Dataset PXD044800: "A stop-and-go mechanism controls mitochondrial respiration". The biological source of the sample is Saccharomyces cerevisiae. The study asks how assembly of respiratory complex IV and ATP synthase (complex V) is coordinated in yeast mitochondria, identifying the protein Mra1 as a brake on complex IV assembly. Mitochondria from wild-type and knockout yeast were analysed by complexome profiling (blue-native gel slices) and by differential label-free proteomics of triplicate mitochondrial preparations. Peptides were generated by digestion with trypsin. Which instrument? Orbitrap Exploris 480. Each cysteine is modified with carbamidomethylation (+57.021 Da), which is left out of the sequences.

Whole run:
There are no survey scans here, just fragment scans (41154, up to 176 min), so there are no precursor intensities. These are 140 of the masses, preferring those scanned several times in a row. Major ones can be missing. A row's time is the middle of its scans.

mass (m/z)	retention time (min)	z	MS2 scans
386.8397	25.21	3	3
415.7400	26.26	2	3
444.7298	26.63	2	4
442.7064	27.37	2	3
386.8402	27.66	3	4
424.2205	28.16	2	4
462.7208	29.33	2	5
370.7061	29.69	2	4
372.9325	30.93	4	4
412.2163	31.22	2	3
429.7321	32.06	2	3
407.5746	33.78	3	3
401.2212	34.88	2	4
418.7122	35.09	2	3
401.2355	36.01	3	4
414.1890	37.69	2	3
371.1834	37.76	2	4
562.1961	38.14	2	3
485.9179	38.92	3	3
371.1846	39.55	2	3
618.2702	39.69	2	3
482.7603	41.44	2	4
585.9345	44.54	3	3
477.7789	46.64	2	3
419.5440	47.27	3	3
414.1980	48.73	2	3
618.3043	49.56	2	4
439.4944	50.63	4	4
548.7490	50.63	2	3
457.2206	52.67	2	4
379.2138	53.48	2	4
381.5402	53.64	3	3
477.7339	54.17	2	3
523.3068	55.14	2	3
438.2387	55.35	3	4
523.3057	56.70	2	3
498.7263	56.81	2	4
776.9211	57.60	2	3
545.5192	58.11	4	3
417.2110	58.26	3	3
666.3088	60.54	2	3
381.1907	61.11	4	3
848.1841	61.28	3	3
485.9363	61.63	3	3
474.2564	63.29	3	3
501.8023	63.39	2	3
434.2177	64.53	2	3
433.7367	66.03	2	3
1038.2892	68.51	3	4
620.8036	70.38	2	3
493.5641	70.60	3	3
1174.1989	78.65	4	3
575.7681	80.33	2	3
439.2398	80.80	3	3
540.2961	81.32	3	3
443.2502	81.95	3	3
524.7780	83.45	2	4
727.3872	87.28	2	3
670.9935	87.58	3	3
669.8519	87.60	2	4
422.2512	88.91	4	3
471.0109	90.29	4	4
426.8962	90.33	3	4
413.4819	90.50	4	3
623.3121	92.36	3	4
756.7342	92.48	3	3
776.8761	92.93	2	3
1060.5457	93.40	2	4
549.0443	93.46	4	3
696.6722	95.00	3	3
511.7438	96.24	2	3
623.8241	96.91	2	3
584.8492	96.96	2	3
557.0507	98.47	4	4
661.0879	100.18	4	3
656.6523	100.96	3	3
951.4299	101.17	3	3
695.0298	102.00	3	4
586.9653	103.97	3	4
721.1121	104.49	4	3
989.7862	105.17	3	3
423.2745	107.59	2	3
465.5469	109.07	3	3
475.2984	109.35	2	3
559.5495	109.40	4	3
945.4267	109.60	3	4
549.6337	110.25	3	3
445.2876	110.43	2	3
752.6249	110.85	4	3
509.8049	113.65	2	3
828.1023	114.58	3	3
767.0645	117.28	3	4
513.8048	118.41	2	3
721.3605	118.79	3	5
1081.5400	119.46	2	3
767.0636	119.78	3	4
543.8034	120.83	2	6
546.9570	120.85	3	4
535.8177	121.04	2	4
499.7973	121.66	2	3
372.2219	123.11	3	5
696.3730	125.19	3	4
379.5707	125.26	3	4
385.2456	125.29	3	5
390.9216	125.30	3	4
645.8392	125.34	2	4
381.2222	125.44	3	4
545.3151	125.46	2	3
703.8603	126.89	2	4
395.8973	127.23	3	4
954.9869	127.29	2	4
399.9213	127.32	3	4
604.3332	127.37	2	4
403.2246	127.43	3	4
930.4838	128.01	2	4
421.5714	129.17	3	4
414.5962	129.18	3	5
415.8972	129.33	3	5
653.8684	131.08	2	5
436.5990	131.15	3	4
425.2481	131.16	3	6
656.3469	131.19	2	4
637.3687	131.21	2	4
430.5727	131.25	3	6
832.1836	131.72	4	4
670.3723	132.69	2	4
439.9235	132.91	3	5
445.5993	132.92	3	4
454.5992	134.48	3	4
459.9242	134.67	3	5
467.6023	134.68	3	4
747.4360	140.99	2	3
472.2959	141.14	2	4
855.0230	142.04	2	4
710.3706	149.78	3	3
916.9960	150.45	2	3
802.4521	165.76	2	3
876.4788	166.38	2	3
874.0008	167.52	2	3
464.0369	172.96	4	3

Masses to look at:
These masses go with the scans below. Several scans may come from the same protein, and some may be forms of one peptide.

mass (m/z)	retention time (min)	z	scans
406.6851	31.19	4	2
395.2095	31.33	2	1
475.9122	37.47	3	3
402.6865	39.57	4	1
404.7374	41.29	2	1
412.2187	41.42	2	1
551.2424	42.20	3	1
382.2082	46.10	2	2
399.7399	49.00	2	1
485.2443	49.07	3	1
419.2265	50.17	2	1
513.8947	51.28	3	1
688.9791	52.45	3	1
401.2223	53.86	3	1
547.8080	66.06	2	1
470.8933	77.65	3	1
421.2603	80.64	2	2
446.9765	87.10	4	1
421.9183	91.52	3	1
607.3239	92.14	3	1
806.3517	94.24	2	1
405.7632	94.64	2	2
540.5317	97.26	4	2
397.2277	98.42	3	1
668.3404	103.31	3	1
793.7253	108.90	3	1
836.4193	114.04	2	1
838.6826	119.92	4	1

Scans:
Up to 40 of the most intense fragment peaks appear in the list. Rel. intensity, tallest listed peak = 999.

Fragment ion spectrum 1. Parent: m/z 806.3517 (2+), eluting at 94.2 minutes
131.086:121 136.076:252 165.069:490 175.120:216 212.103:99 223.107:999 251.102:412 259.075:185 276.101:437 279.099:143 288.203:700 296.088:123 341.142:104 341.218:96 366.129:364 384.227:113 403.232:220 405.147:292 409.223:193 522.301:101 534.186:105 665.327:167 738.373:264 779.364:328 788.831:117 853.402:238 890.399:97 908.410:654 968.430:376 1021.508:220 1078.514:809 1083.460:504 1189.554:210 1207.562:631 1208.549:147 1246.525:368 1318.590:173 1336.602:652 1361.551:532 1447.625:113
Assignments: 175.120 y1 | 212.103 b2-CH4SO | 259.075 b2-NH3 | 276.101 b2 | 288.203 y2 | 403.232 y3 | 405.147 b3 | 534.186 b4 | 665.327 y5 | 779.364 y6 | 890.399 y7-H2O | 908.410 y7 | 1021.508 y8 | 1078.514 y9 | 1189.554 y10-H2O | 1207.562 y10 | 1318.590 y11-H2O | 1336.602 y11 | 1447.625 y12-NH3
Rank 1: M(+15.99)QEEGIENFDDIR
Posterior probability: 99%

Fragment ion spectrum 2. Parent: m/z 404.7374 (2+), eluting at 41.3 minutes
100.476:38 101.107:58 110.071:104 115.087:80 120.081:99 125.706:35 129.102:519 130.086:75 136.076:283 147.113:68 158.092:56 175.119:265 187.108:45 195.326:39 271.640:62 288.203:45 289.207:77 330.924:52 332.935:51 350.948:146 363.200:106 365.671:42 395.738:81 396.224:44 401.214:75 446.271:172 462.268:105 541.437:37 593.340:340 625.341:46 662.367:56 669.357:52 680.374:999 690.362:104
Assignments: 101.107 a1 | 120.081 Imm-F | 158.092 y1-NH3 | 175.119 y1 | 288.203 y2 | 363.200 b3 | 395.738 precursor-H2O++ | 396.224 precursor-NH3++ | 446.271 y4 | 593.340 y5 | 662.367 y6-H2O | 680.374 y6
Rank 1: KSFSALR
Posterior probability: 99%

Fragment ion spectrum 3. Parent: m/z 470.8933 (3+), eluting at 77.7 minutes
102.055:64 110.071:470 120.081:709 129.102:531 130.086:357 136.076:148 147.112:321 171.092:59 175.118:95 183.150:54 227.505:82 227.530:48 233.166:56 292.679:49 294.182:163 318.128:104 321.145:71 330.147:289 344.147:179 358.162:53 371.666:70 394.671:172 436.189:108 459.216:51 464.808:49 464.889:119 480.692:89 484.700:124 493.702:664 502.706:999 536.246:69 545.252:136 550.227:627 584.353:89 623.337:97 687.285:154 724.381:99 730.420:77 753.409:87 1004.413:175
Assignments: 110.071 Imm-H | 120.081 Imm-F | 129.102 y1-H2O | 130.086 y1-NH3 | 136.076 Imm-Y | 147.112 y1 | 294.182 y2 | 318.128 int(TTD) | 344.147 b5++ | 394.671 b6++ | 436.189 b7-H2O++ | 464.889 precursor-H2O+++ | 493.702 b8-H2O++ | 502.706 b8++ | 550.227 b4 | 623.337 y5 | 687.285 b5 | 724.381 y6 | 1004.413 b8
Rank 1: (+27.99)-SRYDHTTDIFK
Posterior probability: 70%
Also possible: S(+27.99)RYDHTTDIFK, probability 10%
The peaks do not settle the modification site.

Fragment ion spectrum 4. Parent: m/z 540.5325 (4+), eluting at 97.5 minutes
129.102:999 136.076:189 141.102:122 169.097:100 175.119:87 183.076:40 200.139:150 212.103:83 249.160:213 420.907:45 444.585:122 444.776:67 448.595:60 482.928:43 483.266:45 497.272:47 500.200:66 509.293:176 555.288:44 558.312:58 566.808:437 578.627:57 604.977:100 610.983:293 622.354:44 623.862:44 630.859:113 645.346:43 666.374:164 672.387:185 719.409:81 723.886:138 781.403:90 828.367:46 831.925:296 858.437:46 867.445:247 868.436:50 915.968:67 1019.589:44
Assignments: 141.102 int(PA-CO) | 169.097 int(PA) | 175.119 y1 | 183.076 b2-H2O | 200.139 int(AK) | 420.907 y10+++ | 444.585 y11+++ | 444.776 y7++ | 482.928 y12+++ | 483.266 y12+++ 13C | 497.272 b5 | 500.200 int(PATDD) | 509.293 y8++ | 558.312 y4-NH3 | 566.808 y9++ | 578.627 y15+++ | 610.983 y16+++ | 630.859 y10++ | 645.346 y5-NH3 | 666.374 y11++ | 723.886 y12++ | 781.403 y13++ | 828.367 b8 | 831.925 y14++ | 858.437 y15-H2O++ | 867.445 y15++ | 915.968 y16++
Rank 1: (+42.01)-SAKPATDDAKDELLSPFRR
Posterior probability: 99%

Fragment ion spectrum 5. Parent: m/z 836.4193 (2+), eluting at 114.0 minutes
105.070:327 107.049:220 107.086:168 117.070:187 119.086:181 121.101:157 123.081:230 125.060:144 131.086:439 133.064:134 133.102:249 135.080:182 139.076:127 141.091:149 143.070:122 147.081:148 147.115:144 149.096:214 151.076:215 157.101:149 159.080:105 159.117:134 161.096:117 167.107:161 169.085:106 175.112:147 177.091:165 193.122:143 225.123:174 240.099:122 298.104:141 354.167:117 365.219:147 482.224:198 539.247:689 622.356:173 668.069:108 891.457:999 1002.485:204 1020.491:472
Assignments: 147.115 y1 | 225.123 b2 | 354.167 b3 | 365.219 y3 | 482.224 b4 | 539.247 b5 | 622.356 y6 | 891.457 y9 | 1002.485 y10-H2O | 1020.491 y10
Rank 1: (-17.03)-QLEQGIEPGDSGIAFK
Posterior probability: 90%

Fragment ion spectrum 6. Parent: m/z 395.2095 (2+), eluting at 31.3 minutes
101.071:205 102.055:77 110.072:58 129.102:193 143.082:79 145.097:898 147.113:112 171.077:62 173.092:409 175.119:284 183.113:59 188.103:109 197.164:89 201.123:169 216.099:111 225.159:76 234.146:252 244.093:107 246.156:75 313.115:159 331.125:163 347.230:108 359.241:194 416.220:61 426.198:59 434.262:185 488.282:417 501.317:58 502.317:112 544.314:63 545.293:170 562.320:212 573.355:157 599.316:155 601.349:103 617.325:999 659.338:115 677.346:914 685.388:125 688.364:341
Assignments: 102.055 Imm-E | 145.097 a2 | 173.092 b2 | 175.119 y1 | 246.156 y2 | 359.241 y3 | 488.282 y4 | 599.316 y5-H2O | 617.325 y5 | 688.364 y6
Rank 1: TAEELAR
Posterior probability: 99%
Another precursor seems to contribute: IDQSLSK (2+, m/z 395.72): 147.113 y1 | 234.146 y2 | 347.230 y3 | 434.262 y4 | 562.320 y5 | 677.346 y6

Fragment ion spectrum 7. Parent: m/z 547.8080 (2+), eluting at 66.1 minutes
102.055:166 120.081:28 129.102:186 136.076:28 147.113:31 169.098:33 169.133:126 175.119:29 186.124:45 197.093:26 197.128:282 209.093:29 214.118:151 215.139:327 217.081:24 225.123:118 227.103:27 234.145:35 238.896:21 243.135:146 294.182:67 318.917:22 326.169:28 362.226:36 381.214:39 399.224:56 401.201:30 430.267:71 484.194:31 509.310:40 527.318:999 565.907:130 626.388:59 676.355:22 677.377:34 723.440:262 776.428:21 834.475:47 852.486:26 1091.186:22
Assignments: 102.055 a1 | 129.102 y1-H2O | 147.113 y1 | 169.133 int(PV-CO) | 197.128 int(PV) | 209.093 int(EP-H2O) | 215.139 a2 | 225.123 b2-H2O | 227.103 int(EP) | 234.145 y2 | 243.135 b2 | 294.182 int(PVP) | 326.169 int(EPV) | 362.226 y7++ | 381.214 int(PPVS) | 430.267 y4 | 509.310 y5-H2O | 527.318 y5 | 626.388 y6 | 723.440 y7 | 834.475 y8-H2O | 852.486 y8
Rank 1: ELEPVPPVSK
Posterior probability: 99%

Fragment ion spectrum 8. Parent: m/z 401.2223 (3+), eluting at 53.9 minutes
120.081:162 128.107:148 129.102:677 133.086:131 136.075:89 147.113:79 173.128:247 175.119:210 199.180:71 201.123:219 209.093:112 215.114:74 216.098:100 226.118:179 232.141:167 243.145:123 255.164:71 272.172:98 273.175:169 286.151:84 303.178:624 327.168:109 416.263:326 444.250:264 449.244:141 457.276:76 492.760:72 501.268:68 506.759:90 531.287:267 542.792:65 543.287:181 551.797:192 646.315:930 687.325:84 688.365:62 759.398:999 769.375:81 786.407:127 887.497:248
Assignments: 173.128 a2 | 175.119 y1 | 201.123 b2 | 215.114 y2-NH3 | 216.098 int(TN) | 232.141 y2 | 243.145 int(NK) | 286.151 y3-NH3 | 303.178 y3 | 416.263 y4 | 444.250 y8++ | 457.276 int(TNKI) | 492.760 y9-NH3++ | 501.268 y9++ | 531.287 y5 | 542.792 y10-H2O++ | 543.287 y10-NH3++ | 551.797 y10++ | 646.315 y6 | 759.398 y7 | 769.375 b7-NH3 | 786.407 b7 | 887.497 y8
Rank 1: VTNKIDDIAGR
Posterior probability: 99%

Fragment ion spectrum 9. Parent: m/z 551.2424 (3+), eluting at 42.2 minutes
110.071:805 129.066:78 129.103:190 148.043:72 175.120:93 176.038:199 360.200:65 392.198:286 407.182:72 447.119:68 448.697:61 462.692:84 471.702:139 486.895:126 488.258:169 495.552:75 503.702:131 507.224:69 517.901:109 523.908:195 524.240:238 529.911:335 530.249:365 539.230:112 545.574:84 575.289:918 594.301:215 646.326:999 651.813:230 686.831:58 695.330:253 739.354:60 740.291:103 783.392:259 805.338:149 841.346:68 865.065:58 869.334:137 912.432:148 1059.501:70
Assignments: 110.071 Imm-H | 148.043 a1 | 175.120 y1 | 176.038 b1 | 360.200 y3 | 392.198 y7++ | 447.119 b4-H2O | 488.258 y4 | 503.702 b8++ | 529.911 precursor-CH4SO+++ | 530.249 y9++ | 545.574 precursor-NH3+++ | 575.289 y5 | 594.301 y10++ | 646.326 y6 | 651.813 y11++ | 695.330 y12++ | 740.291 b6 | 783.392 y7 | 805.338 b7-CH4SO | 841.346 a7 | 869.334 b7 | 912.432 y8 | 1059.501 y9
Rank 1: (+27.99)-M(+15.99)SSDKFEHASQNAR
Posterior probability: 85%

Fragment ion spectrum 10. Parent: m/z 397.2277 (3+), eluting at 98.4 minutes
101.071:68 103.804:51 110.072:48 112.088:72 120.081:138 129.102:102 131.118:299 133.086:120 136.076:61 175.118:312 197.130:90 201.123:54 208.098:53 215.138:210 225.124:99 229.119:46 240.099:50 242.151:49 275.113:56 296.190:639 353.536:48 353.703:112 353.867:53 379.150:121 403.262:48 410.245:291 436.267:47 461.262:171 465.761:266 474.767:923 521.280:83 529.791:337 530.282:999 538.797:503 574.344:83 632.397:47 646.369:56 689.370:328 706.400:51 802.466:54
Assignments: 101.071 Imm-Q | 112.088 Imm-R-NH3 | 120.081 Imm-F | 175.118 y1 | 201.123 int(ID-CO) | 225.124 b2-NH3 | 229.119 int(ID) | 242.151 b2 | 296.190 y4++ | 353.703 y5++ | 410.245 y6++ | 461.262 y3-NH3 | 465.761 y7-H2O++ | 474.767 y7++ | 529.791 y8-H2O++ | 530.282 y8-NH3++ | 538.797 y8++ | 574.344 y4-NH3 | 689.370 y5-NH3 | 706.400 y5
Rank 1: LQEIDLFRR
Posterior probability: 99%

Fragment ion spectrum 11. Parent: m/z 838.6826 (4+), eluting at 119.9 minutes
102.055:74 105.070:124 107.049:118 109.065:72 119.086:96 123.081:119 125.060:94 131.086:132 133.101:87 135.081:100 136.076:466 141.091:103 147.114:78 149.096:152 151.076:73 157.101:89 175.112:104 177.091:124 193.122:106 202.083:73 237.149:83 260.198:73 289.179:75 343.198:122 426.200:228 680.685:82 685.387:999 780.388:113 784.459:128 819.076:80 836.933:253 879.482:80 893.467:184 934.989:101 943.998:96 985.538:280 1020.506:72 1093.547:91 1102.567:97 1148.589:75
Assignments: 102.055 Imm-E | 136.076 Imm-Y | 147.114 y1 | 202.083 int(SN) | 260.198 y2 | 343.198 y6++ | 426.200 int(PVND) | 685.387 y6 | 780.388 b14++ | 784.459 y7 | 836.933 b15++ | 893.467 b16++ | 934.989 b17-H2O++ | 943.998 b17++ | 985.538 y9 | 1093.547 b20-H2O++ | 1102.567 b20++ | 1148.589 y10
Rank 1: LGSEYKPNKDELNALLTTSEYSNVPVNDIK
Posterior probability: 90%

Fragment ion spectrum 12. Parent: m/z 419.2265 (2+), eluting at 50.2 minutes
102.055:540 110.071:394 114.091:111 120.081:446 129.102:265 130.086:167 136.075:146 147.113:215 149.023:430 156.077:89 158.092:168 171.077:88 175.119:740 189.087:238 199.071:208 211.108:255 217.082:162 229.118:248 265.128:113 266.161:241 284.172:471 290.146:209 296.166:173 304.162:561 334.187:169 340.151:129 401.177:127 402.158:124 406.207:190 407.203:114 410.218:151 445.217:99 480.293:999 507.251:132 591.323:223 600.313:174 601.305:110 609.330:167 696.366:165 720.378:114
Assignments: 102.055 Imm-E | 110.071 Imm-H | 114.091 a1 | 129.102 y1-H2O | 130.086 y1-NH3 | 147.113 y1 | 211.108 b2-H2O | 229.118 b2 | 266.161 y2-H2O | 284.172 y2 | 296.166 y5-H2O++ | 334.187 int(PVH) | 340.151 b3-H2O | 410.218 precursor-H2O++ | 480.293 y4 | 591.323 y5-H2O | 609.330 y5 | 696.366 y6
Rank 1: (+27.99)-LSEPVHK
Posterior probability: 85%

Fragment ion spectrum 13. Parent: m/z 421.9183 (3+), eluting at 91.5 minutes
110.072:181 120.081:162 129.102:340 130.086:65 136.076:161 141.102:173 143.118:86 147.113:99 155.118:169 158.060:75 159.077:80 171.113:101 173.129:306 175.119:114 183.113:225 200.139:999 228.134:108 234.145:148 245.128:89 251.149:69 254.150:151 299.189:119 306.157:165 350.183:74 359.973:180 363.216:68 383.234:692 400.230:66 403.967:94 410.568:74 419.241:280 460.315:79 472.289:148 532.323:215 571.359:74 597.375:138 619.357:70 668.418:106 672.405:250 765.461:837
Assignments: 110.072 Imm-H | 129.102 y1-H2O | 130.086 y1-NH3 | 147.113 y1 | 159.077 int(AS) | 200.139 a2 | 228.134 b2 | 234.145 y2 | 251.149 int(HL) | 299.189 y5++ | 306.157 int(PAH) | 383.234 y7++ | 419.241 int(IPAH) | 460.315 y4 | 532.323 int(PAHLI) | 597.375 y5 | 619.357 int(PAHLIS) | 765.461 y7
Rank 1: NIASIPAHLISK
Posterior probability: 99%

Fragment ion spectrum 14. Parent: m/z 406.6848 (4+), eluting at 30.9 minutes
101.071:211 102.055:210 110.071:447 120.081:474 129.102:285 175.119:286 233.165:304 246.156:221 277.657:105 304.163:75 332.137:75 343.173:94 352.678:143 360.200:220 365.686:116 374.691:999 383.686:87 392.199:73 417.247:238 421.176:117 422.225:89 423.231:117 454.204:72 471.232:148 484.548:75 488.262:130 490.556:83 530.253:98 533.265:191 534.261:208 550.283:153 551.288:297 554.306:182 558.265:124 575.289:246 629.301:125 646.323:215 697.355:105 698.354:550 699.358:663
Compared with scan 9, the neutral mass is about 28.00 Da lighter. Shared peaks include scan 9's y1, y3, y4, y5, y6, y7++ and y9++.
Assignments: 101.071 Imm-Q | 102.055 Imm-E | 110.071 Imm-H | 120.081 Imm-F | 175.119 y1 | 246.156 y2 | 343.173 y3-NH3 | 360.200 y3 | 383.686 y7-NH3++ | 392.199 y7++ | 421.176 b7++ | 471.232 y4-NH3 | 488.262 y4 | 530.253 y9++ | 558.265 y5-NH3 | 575.289 y5 | 629.301 y6-NH3 | 646.323 y6
Rank 1: M(+15.99)SSDKFEHASQNAR
Posterior probability: 99%

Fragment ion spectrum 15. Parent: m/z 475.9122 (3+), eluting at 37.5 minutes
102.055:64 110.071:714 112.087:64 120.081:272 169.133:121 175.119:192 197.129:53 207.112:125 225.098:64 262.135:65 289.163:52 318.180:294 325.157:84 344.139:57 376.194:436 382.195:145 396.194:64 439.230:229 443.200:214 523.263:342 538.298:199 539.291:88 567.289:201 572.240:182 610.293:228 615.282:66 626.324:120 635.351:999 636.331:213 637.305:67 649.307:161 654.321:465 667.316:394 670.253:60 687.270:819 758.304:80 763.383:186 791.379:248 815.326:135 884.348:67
Assignments: 102.055 Imm-E | 110.071 Imm-H | 112.087 Imm-R-NH3 | 169.133 int(PV-CO) | 175.119 y1 | 197.129 int(PV) | 225.098 int(SH) | 318.180 y5++ | 396.194 b7++ | 439.230 y3 | 538.298 y4 | 539.291 a5 | 567.289 b5 | 626.324 a6 | 635.351 y5 | 654.321 b6 | 763.383 a7 | 791.379 b7
Rank 1: RPSPESHPVTYR
Posterior probability: 99%
Another precursor seems to contribute: NRGDEDAGSFSNR (3+, m/z 475.54): 289.163 y2 | 376.194 y3 | 443.200 b4 | 523.263 y4 | 572.240 b5 | 610.293 y5 | 667.316 y6 | 687.270 b6 | 758.304 b7 | 815.326 b8

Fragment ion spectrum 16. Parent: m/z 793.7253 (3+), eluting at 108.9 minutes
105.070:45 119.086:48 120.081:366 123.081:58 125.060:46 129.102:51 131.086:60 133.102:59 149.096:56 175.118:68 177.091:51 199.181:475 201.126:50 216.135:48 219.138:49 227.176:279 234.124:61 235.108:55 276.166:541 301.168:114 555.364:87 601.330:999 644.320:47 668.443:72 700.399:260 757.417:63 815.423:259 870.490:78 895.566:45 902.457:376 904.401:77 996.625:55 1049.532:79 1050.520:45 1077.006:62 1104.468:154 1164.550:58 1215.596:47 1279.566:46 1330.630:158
Assignments: 120.081 Imm-F | 175.118 y1 | 199.181 a2 | 216.135 int(SK) | 227.176 b2 | 235.108 int(FS) | 276.166 y2 | 301.168 y5++ | 601.330 y5 | 700.399 y6 | 757.417 b7 | 815.423 y7 | 870.490 b8 | 902.457 y8 | 1049.532 y9 | 1077.006 y19++ | 1164.550 y10 | 1215.596 b11 | 1279.566 y11 | 1330.630 b12
Rank 1: LLAESKDLTEDDFSDVPLDTR
Posterior probability: 99%

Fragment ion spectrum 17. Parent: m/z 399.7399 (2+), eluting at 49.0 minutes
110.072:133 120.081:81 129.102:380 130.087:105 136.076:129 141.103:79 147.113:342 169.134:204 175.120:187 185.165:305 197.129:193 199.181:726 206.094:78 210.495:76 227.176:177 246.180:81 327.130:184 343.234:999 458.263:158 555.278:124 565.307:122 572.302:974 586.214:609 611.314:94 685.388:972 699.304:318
Assignments: 129.102 y1-H2O | 130.087 y1-NH3 | 147.113 y1 | 169.134 int(PV-CO) | 197.129 int(PV) | 199.181 a2 | 227.176 b2 | 246.180 y2 | 327.130 int(NDP) | 343.234 y3 | 458.263 y4 | 555.278 y5-NH3 | 572.302 y5 | 685.388 y6
Rank 1: IINDPVK
Posterior probability: 99%

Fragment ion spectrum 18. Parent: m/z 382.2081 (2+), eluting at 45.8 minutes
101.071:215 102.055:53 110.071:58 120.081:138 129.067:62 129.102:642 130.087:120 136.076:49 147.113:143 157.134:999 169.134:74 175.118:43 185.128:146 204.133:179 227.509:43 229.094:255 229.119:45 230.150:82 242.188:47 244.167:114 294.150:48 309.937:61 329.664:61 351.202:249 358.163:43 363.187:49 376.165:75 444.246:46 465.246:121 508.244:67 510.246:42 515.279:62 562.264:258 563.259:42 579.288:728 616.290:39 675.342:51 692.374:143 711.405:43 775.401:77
Assignments: 120.081 Imm-F | 129.102 y1-H2O | 130.087 y1-NH3 | 147.113 y1 | 157.134 a2 | 185.128 b2 | 204.133 y2 | 229.094 int(NN) | 351.202 y3 | 465.246 y4 | 562.264 y5-NH3 | 579.288 y5 | 675.342 y6-NH3 | 692.374 y6
Rank 1: ALNNFGK
Posterior probability: 99%

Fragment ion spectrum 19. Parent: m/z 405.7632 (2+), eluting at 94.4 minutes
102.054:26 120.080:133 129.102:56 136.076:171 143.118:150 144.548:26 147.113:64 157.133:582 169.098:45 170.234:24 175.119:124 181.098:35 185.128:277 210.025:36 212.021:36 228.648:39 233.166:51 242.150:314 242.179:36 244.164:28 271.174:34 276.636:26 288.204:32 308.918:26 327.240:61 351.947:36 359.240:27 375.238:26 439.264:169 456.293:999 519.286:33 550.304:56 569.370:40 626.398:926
Assignments: 157.133 a2 | 169.098 int(PA) | 175.119 y1 | 185.128 b2 | 228.648 y4++ | 242.150 b3 | 271.174 y2-NH3 | 288.204 y2 | 359.240 y3 | 439.264 y4-NH3 | 456.293 y4 | 569.370 y5 | 626.398 y6
Rank 1: ALGIPALR
Posterior probability: 99%

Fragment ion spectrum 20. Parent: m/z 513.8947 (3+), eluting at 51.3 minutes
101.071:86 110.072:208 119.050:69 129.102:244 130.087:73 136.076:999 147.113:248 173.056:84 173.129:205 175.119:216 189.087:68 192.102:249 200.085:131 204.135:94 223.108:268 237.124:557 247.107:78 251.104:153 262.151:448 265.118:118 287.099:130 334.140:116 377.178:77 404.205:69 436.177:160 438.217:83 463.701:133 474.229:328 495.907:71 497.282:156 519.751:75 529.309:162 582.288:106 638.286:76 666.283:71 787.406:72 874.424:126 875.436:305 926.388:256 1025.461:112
Assignments: 110.072 Imm-H | 136.076 Imm-Y | 175.119 y1 | 189.087 int(TS) | 223.108 int(SY-CO) | 237.124 a2 | 247.107 b2-H2O | 251.104 int(SY) | 262.151 y2 | 265.118 b2 | 334.140 b3-H2O | 377.178 y3 | 463.701 y8++ | 474.229 y4 | 638.286 y11++ | 926.388 y8 | 1025.461 y9
Rank 1: YTSYVGEEHPN(+0.98)SR
Posterior probability: 99%

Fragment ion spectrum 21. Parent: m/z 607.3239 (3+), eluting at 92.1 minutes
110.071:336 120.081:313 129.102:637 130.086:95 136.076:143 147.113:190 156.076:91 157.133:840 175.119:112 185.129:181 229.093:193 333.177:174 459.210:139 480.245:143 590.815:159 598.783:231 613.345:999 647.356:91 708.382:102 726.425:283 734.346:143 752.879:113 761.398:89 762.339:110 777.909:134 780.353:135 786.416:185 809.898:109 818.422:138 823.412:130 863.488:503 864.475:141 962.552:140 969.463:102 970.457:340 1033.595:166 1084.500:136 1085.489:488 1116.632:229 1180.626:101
Assignments: 110.071 Imm-H | 157.133 a2 | 175.119 y1 | 185.129 b2 | 229.093 int(NN) | 590.815 y10++ | 613.345 y5 | 647.356 y11++ | 726.425 y6 | 752.879 y13-NH3++ | 761.398 y13++ | 809.898 y14-NH3++ | 818.422 y14++ | 863.488 y7 | 962.552 y8 | 1033.595 y9 | 1116.632 y10-CH4SO | 1180.626 y10
Rank 1: AINNNIM(+15.99)AVHIPNNLR
Posterior probability: 99%
Another precursor seems to contribute: KDFDNLFGEK (2+, m/z 606.80): 147.113 y1 | 333.177 y3 | 480.245 y4 | 969.463 y8 | 1084.500 y9

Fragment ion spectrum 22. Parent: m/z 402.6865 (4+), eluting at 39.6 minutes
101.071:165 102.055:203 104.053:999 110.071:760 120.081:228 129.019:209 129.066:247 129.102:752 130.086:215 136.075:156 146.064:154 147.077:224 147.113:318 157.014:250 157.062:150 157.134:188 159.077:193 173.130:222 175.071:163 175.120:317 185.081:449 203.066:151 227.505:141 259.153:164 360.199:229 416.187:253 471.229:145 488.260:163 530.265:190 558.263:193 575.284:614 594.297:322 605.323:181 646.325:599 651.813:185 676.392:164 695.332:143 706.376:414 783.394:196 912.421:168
Against scan 14, this peptide measures about 15.99 Da lighter. The peaks in common include scan 14's y1, y3, y4, y5 and y6.
Assignments: 101.071 Imm-Q | 102.055 Imm-E | 104.053 Imm-M | 110.071 Imm-H | 120.081 Imm-F | 147.077 int(SS-CO) | 157.062 int(SS-H2O) | 159.077 int(AS) | 175.071 int(SS) | 175.120 y1 | 203.066 int(SD) | 360.199 y3 | 471.229 y4-NH3 | 488.260 y4 | 558.263 y5-NH3 | 575.284 y5 | 594.297 y10++ | 646.325 y6 | 651.813 y11++ | 695.332 y12++ | 783.394 y7 | 912.421 y8
Rank 1: MSSDKFEHASQNAR
Posterior probability: 99%

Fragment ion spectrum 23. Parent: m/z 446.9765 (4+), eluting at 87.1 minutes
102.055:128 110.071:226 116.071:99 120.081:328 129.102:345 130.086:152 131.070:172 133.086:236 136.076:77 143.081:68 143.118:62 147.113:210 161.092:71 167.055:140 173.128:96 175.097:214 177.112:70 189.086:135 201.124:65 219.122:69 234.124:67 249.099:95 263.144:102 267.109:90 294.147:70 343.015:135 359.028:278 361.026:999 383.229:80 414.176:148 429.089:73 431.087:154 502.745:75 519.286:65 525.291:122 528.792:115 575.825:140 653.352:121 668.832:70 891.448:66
Assignments: 110.071 Imm-H | 120.081 Imm-F | 173.128 a2 | 201.124 b2 | 525.291 y4 | 653.352 y5 | 668.832 y11++
Rank 1: LSTFHGNDFLQHVNR
Posterior probability: 90%

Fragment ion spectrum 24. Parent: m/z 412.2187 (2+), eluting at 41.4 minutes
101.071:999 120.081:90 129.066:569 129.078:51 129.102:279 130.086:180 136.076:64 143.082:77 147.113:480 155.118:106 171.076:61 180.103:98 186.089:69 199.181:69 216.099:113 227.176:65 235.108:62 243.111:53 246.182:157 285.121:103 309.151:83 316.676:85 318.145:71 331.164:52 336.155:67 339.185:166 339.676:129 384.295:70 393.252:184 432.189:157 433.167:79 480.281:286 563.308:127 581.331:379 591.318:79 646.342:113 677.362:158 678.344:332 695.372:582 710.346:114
Assignments: 101.071 a2 | 120.081 Imm-F | 129.066 b2 | 129.102 y1-H2O | 130.086 y1-NH3 | 147.113 y1 | 186.089 int(AN) | 216.099 int(NT) | 235.108 int(SF) | 243.111 b3 | 246.182 y2 | 318.145 int(TSF-H2O) | 336.155 int(TSF) | 339.185 y6-H2O++ | 339.676 y6-NH3++ | 393.252 y3 | 480.281 y4 | 581.331 y5 | 677.362 y6-H2O | 678.344 y6-NH3 | 695.372 y6
Rank 1: GANTSFVK
Posterior probability: 99%

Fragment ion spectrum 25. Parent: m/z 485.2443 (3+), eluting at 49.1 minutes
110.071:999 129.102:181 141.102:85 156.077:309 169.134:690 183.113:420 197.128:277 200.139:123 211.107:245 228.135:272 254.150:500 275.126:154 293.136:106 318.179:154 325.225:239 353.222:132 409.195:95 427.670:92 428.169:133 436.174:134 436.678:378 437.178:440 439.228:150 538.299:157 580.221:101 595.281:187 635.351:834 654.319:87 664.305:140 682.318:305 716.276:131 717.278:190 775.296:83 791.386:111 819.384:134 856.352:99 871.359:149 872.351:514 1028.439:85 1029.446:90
Assignments: 110.071 Imm-H | 318.179 y5++ | 439.228 y3 | 538.299 y4 | 595.281 b5 | 635.351 y5 | 654.319 a6 | 664.305 b6-H2O | 682.318 b6 | 819.384 b7
Rank 1: (+27.99)-RPSPESHPVTYR
Posterior probability: 20%
Also possible: RPS(+27.99)PESHPVTYR, probability 5%
The peaks do not settle the modification site.

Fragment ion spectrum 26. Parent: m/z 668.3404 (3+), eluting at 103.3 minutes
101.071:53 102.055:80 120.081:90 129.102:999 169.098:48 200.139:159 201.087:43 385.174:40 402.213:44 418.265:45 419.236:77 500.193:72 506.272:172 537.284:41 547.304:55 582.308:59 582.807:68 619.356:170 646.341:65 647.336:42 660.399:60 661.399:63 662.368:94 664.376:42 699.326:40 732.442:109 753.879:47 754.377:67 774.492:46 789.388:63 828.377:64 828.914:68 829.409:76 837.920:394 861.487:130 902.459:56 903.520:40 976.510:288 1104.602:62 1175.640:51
Against scan 4, this peptide measures about 156.10 Da lighter. Shared peaks include scan 4's b8. Moved by the same mass, divided by the ion's charge: that scan's y14++ to 753.879 (y13++ here), y15++ to 789.388 (y14++ here), y16++ to 837.920 (y15++ here).
Assignments: 102.055 a1 | 120.081 Imm-F | 169.098 int(PA) | 200.139 int(AK) | 201.087 b2 | 385.174 int(PATD) | 402.213 y3-NH3 | 419.236 y3 | 506.272 y4 | 619.356 y5 | 732.442 y6 | 753.879 y13++ | 754.377 y13++ 13C | 789.388 y14++ | 828.377 b8 | 828.914 y15-H2O++ | 829.409 y15-NH3++ | 837.920 y15++ | 861.487 y7 | 976.510 y8 | 1104.602 y9 | 1175.640 y10
Rank 1: (+42.01)-SAKPATDDAKDELLSPFR
Posterior probability: 99%

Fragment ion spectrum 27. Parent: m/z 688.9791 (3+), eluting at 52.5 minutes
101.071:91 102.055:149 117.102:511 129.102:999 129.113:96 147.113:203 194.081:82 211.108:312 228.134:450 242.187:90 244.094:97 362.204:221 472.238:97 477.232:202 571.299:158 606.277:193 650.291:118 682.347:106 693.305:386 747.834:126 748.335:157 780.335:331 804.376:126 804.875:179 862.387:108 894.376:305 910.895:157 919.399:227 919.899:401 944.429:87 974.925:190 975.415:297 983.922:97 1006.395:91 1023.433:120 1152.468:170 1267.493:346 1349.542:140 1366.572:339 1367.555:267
Assignments: 101.071 Imm-Q | 102.055 Imm-E | 129.102 y1-H2O | 147.113 y1 | 211.108 b2-NH3 | 228.134 b2 | 242.187 int(LK) | 244.094 int(QD) | 362.204 y3 | 472.238 int(DDLK) | 477.232 y4 | 606.277 y5 | 682.347 b6-NH3 | 693.305 y6 | 747.834 y13++ | 748.335 y13++ 13C | 780.335 y7 | 804.376 y14++ | 804.875 y14++ 13C | 894.376 y8 | 910.895 y16-NH3++ | 919.399 y16++ | 919.899 y16++ 13C | 974.925 y17-NH3++ | 1006.395 y9-NH3 | 1023.433 y9 | 1152.468 y10 | 1267.493 y11 | 1349.542 y12-NH3 | 1366.572 y12
Rank 1: VQDDLKVDEENSSEDSQK
Posterior probability: 99%

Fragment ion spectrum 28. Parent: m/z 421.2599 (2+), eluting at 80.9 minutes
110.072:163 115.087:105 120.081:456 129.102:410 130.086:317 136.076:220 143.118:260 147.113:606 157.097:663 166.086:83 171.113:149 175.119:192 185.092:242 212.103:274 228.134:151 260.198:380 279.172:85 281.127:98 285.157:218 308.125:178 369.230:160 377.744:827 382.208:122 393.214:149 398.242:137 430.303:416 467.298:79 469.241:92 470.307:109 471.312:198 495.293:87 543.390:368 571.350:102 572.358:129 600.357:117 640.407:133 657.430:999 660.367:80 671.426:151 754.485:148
Assignments: 129.102 y1-H2O | 130.086 y1-NH3 | 143.118 int(LG-CO) | 147.113 y1 | 157.097 a2 | 171.113 int(LG) | 185.092 b2 | 212.103 int(PN) | 228.134 int(NL) | 260.198 y2 | 281.127 b3-H2O | 285.157 int(NLG) | 369.230 y7-NH3++ | 377.744 y7++ | 382.208 int(PNLG) | 398.242 int(NLGI) | 430.303 y4 | 469.241 b5 | 495.293 int(PNLGI) | 543.390 y5 | 640.407 y6-NH3 | 657.430 y6 | 754.485 y7
Rank 1: SPNLGILK
Posterior probability: 99%

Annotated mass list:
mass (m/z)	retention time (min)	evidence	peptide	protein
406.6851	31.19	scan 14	M(+15.99)SSDKFEHASQNAR	RSM24
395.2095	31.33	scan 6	TAEELAR	RDL2
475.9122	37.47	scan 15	RPSPESHPVTYR	RSM24
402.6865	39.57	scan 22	MSSDKFEHASQNAR	RSM24
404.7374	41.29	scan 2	KSFSALR	AIM19
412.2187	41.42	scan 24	GANTSFVK	RSM28
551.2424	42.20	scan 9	(+27.99)-M(+15.99)SSDKFEHASQNAR	RSM24
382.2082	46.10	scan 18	ALNNFGK	OMS1
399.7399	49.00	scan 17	IINDPVK	RSM22
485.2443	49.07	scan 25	(+27.99)-RPSPESHPVTYR (only a guess)	RSM24, if the peptide is right
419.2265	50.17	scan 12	(+27.99)-LSEPVHK	POR1
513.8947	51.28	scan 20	YTSYVGEEHPN(+0.98)SR	RSM24
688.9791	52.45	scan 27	VQDDLKVDEENSSEDSQK	TIM54
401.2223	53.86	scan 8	VTNKIDDIAGR	MIC26
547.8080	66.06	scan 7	ELEPVPPVSK	OMS1
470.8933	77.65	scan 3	(+27.99)-SRYDHTTDIFK (uncertain)	RSM24, if the peptide is right
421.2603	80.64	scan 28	SPNLGILK	RSM28
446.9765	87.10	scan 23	LSTFHGNDFLQHVNR	RSM22
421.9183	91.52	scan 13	NIASIPAHLISK	PDR12
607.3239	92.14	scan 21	AINNNIM(+15.99)AVHIPNNLR	RSM22
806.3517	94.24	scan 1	M(+15.99)QEEGIENFDDIR	OMS1
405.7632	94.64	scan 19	ALGIPALR	TIM54
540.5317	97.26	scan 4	(+42.01)-SAKPATDDAKDELLSPFRR	AIM19
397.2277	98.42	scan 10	LQEIDLFRR	AIM39
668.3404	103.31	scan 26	(+42.01)-SAKPATDDAKDELLSPFR	AIM19
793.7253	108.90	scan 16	LLAESKDLTEDDFSDVPLDTR	RSM24
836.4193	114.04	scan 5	(-17.03)-QLEQGIEPGDSGIAFK	PDR12
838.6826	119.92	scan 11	LGSEYKPNKDELNALLTTSEYSNVPVNDIK	RSM24

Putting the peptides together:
- Scans 1, 7 and 18: 3 peptides of Methyltransferase OMS1, mitochondrial (OMS1, Q06668). These scans cover residues 175-187, 343-349 and 461-470 of its 471 residues.
- Scans 2, 4 and 26: 3 peptides of Altered inheritance of mitochondria protein 19, mitochondrial (AIM19, P40502). These scans cover residues 2-20 and 121-127 of its 157 residues.
- Scans 5 and 13: 2 peptides of ATP-dependent permease PDR12 (PDR12, Q02785). These scans cover residues 102-117 and 140-151 of its 1511 residues.
- Scans 9, 11, 14, 15, 16, 20 and 22: 5 peptides of Small ribosomal subunit protein mS35 (RSM24, Q03976). These scans cover residues 76-105, 174-198, 236-249 and 258-278 of its 319 residues. Scans 3 and 25 may belong here too.
- Scans 17, 21 and 23: 3 peptides of Ribosome assembly protein RSM22, mitochondrial (RSM22, P36056). These scans cover residues 87-102, 497-503 and 613-627 of its 628 residues.
- Scans 19 and 27: 2 peptides of Mitochondrial import inner membrane translocase subunit TIM54 (TIM54, P47045). These scans cover residues 25-32 and 311-328 of its 478 residues.
- Scans 24 and 28: 2 peptides of Small ribosomal subunit protein mS46 (RSM28, Q03430). These scans cover residues 103-110 and 243-250 of its 361 residues.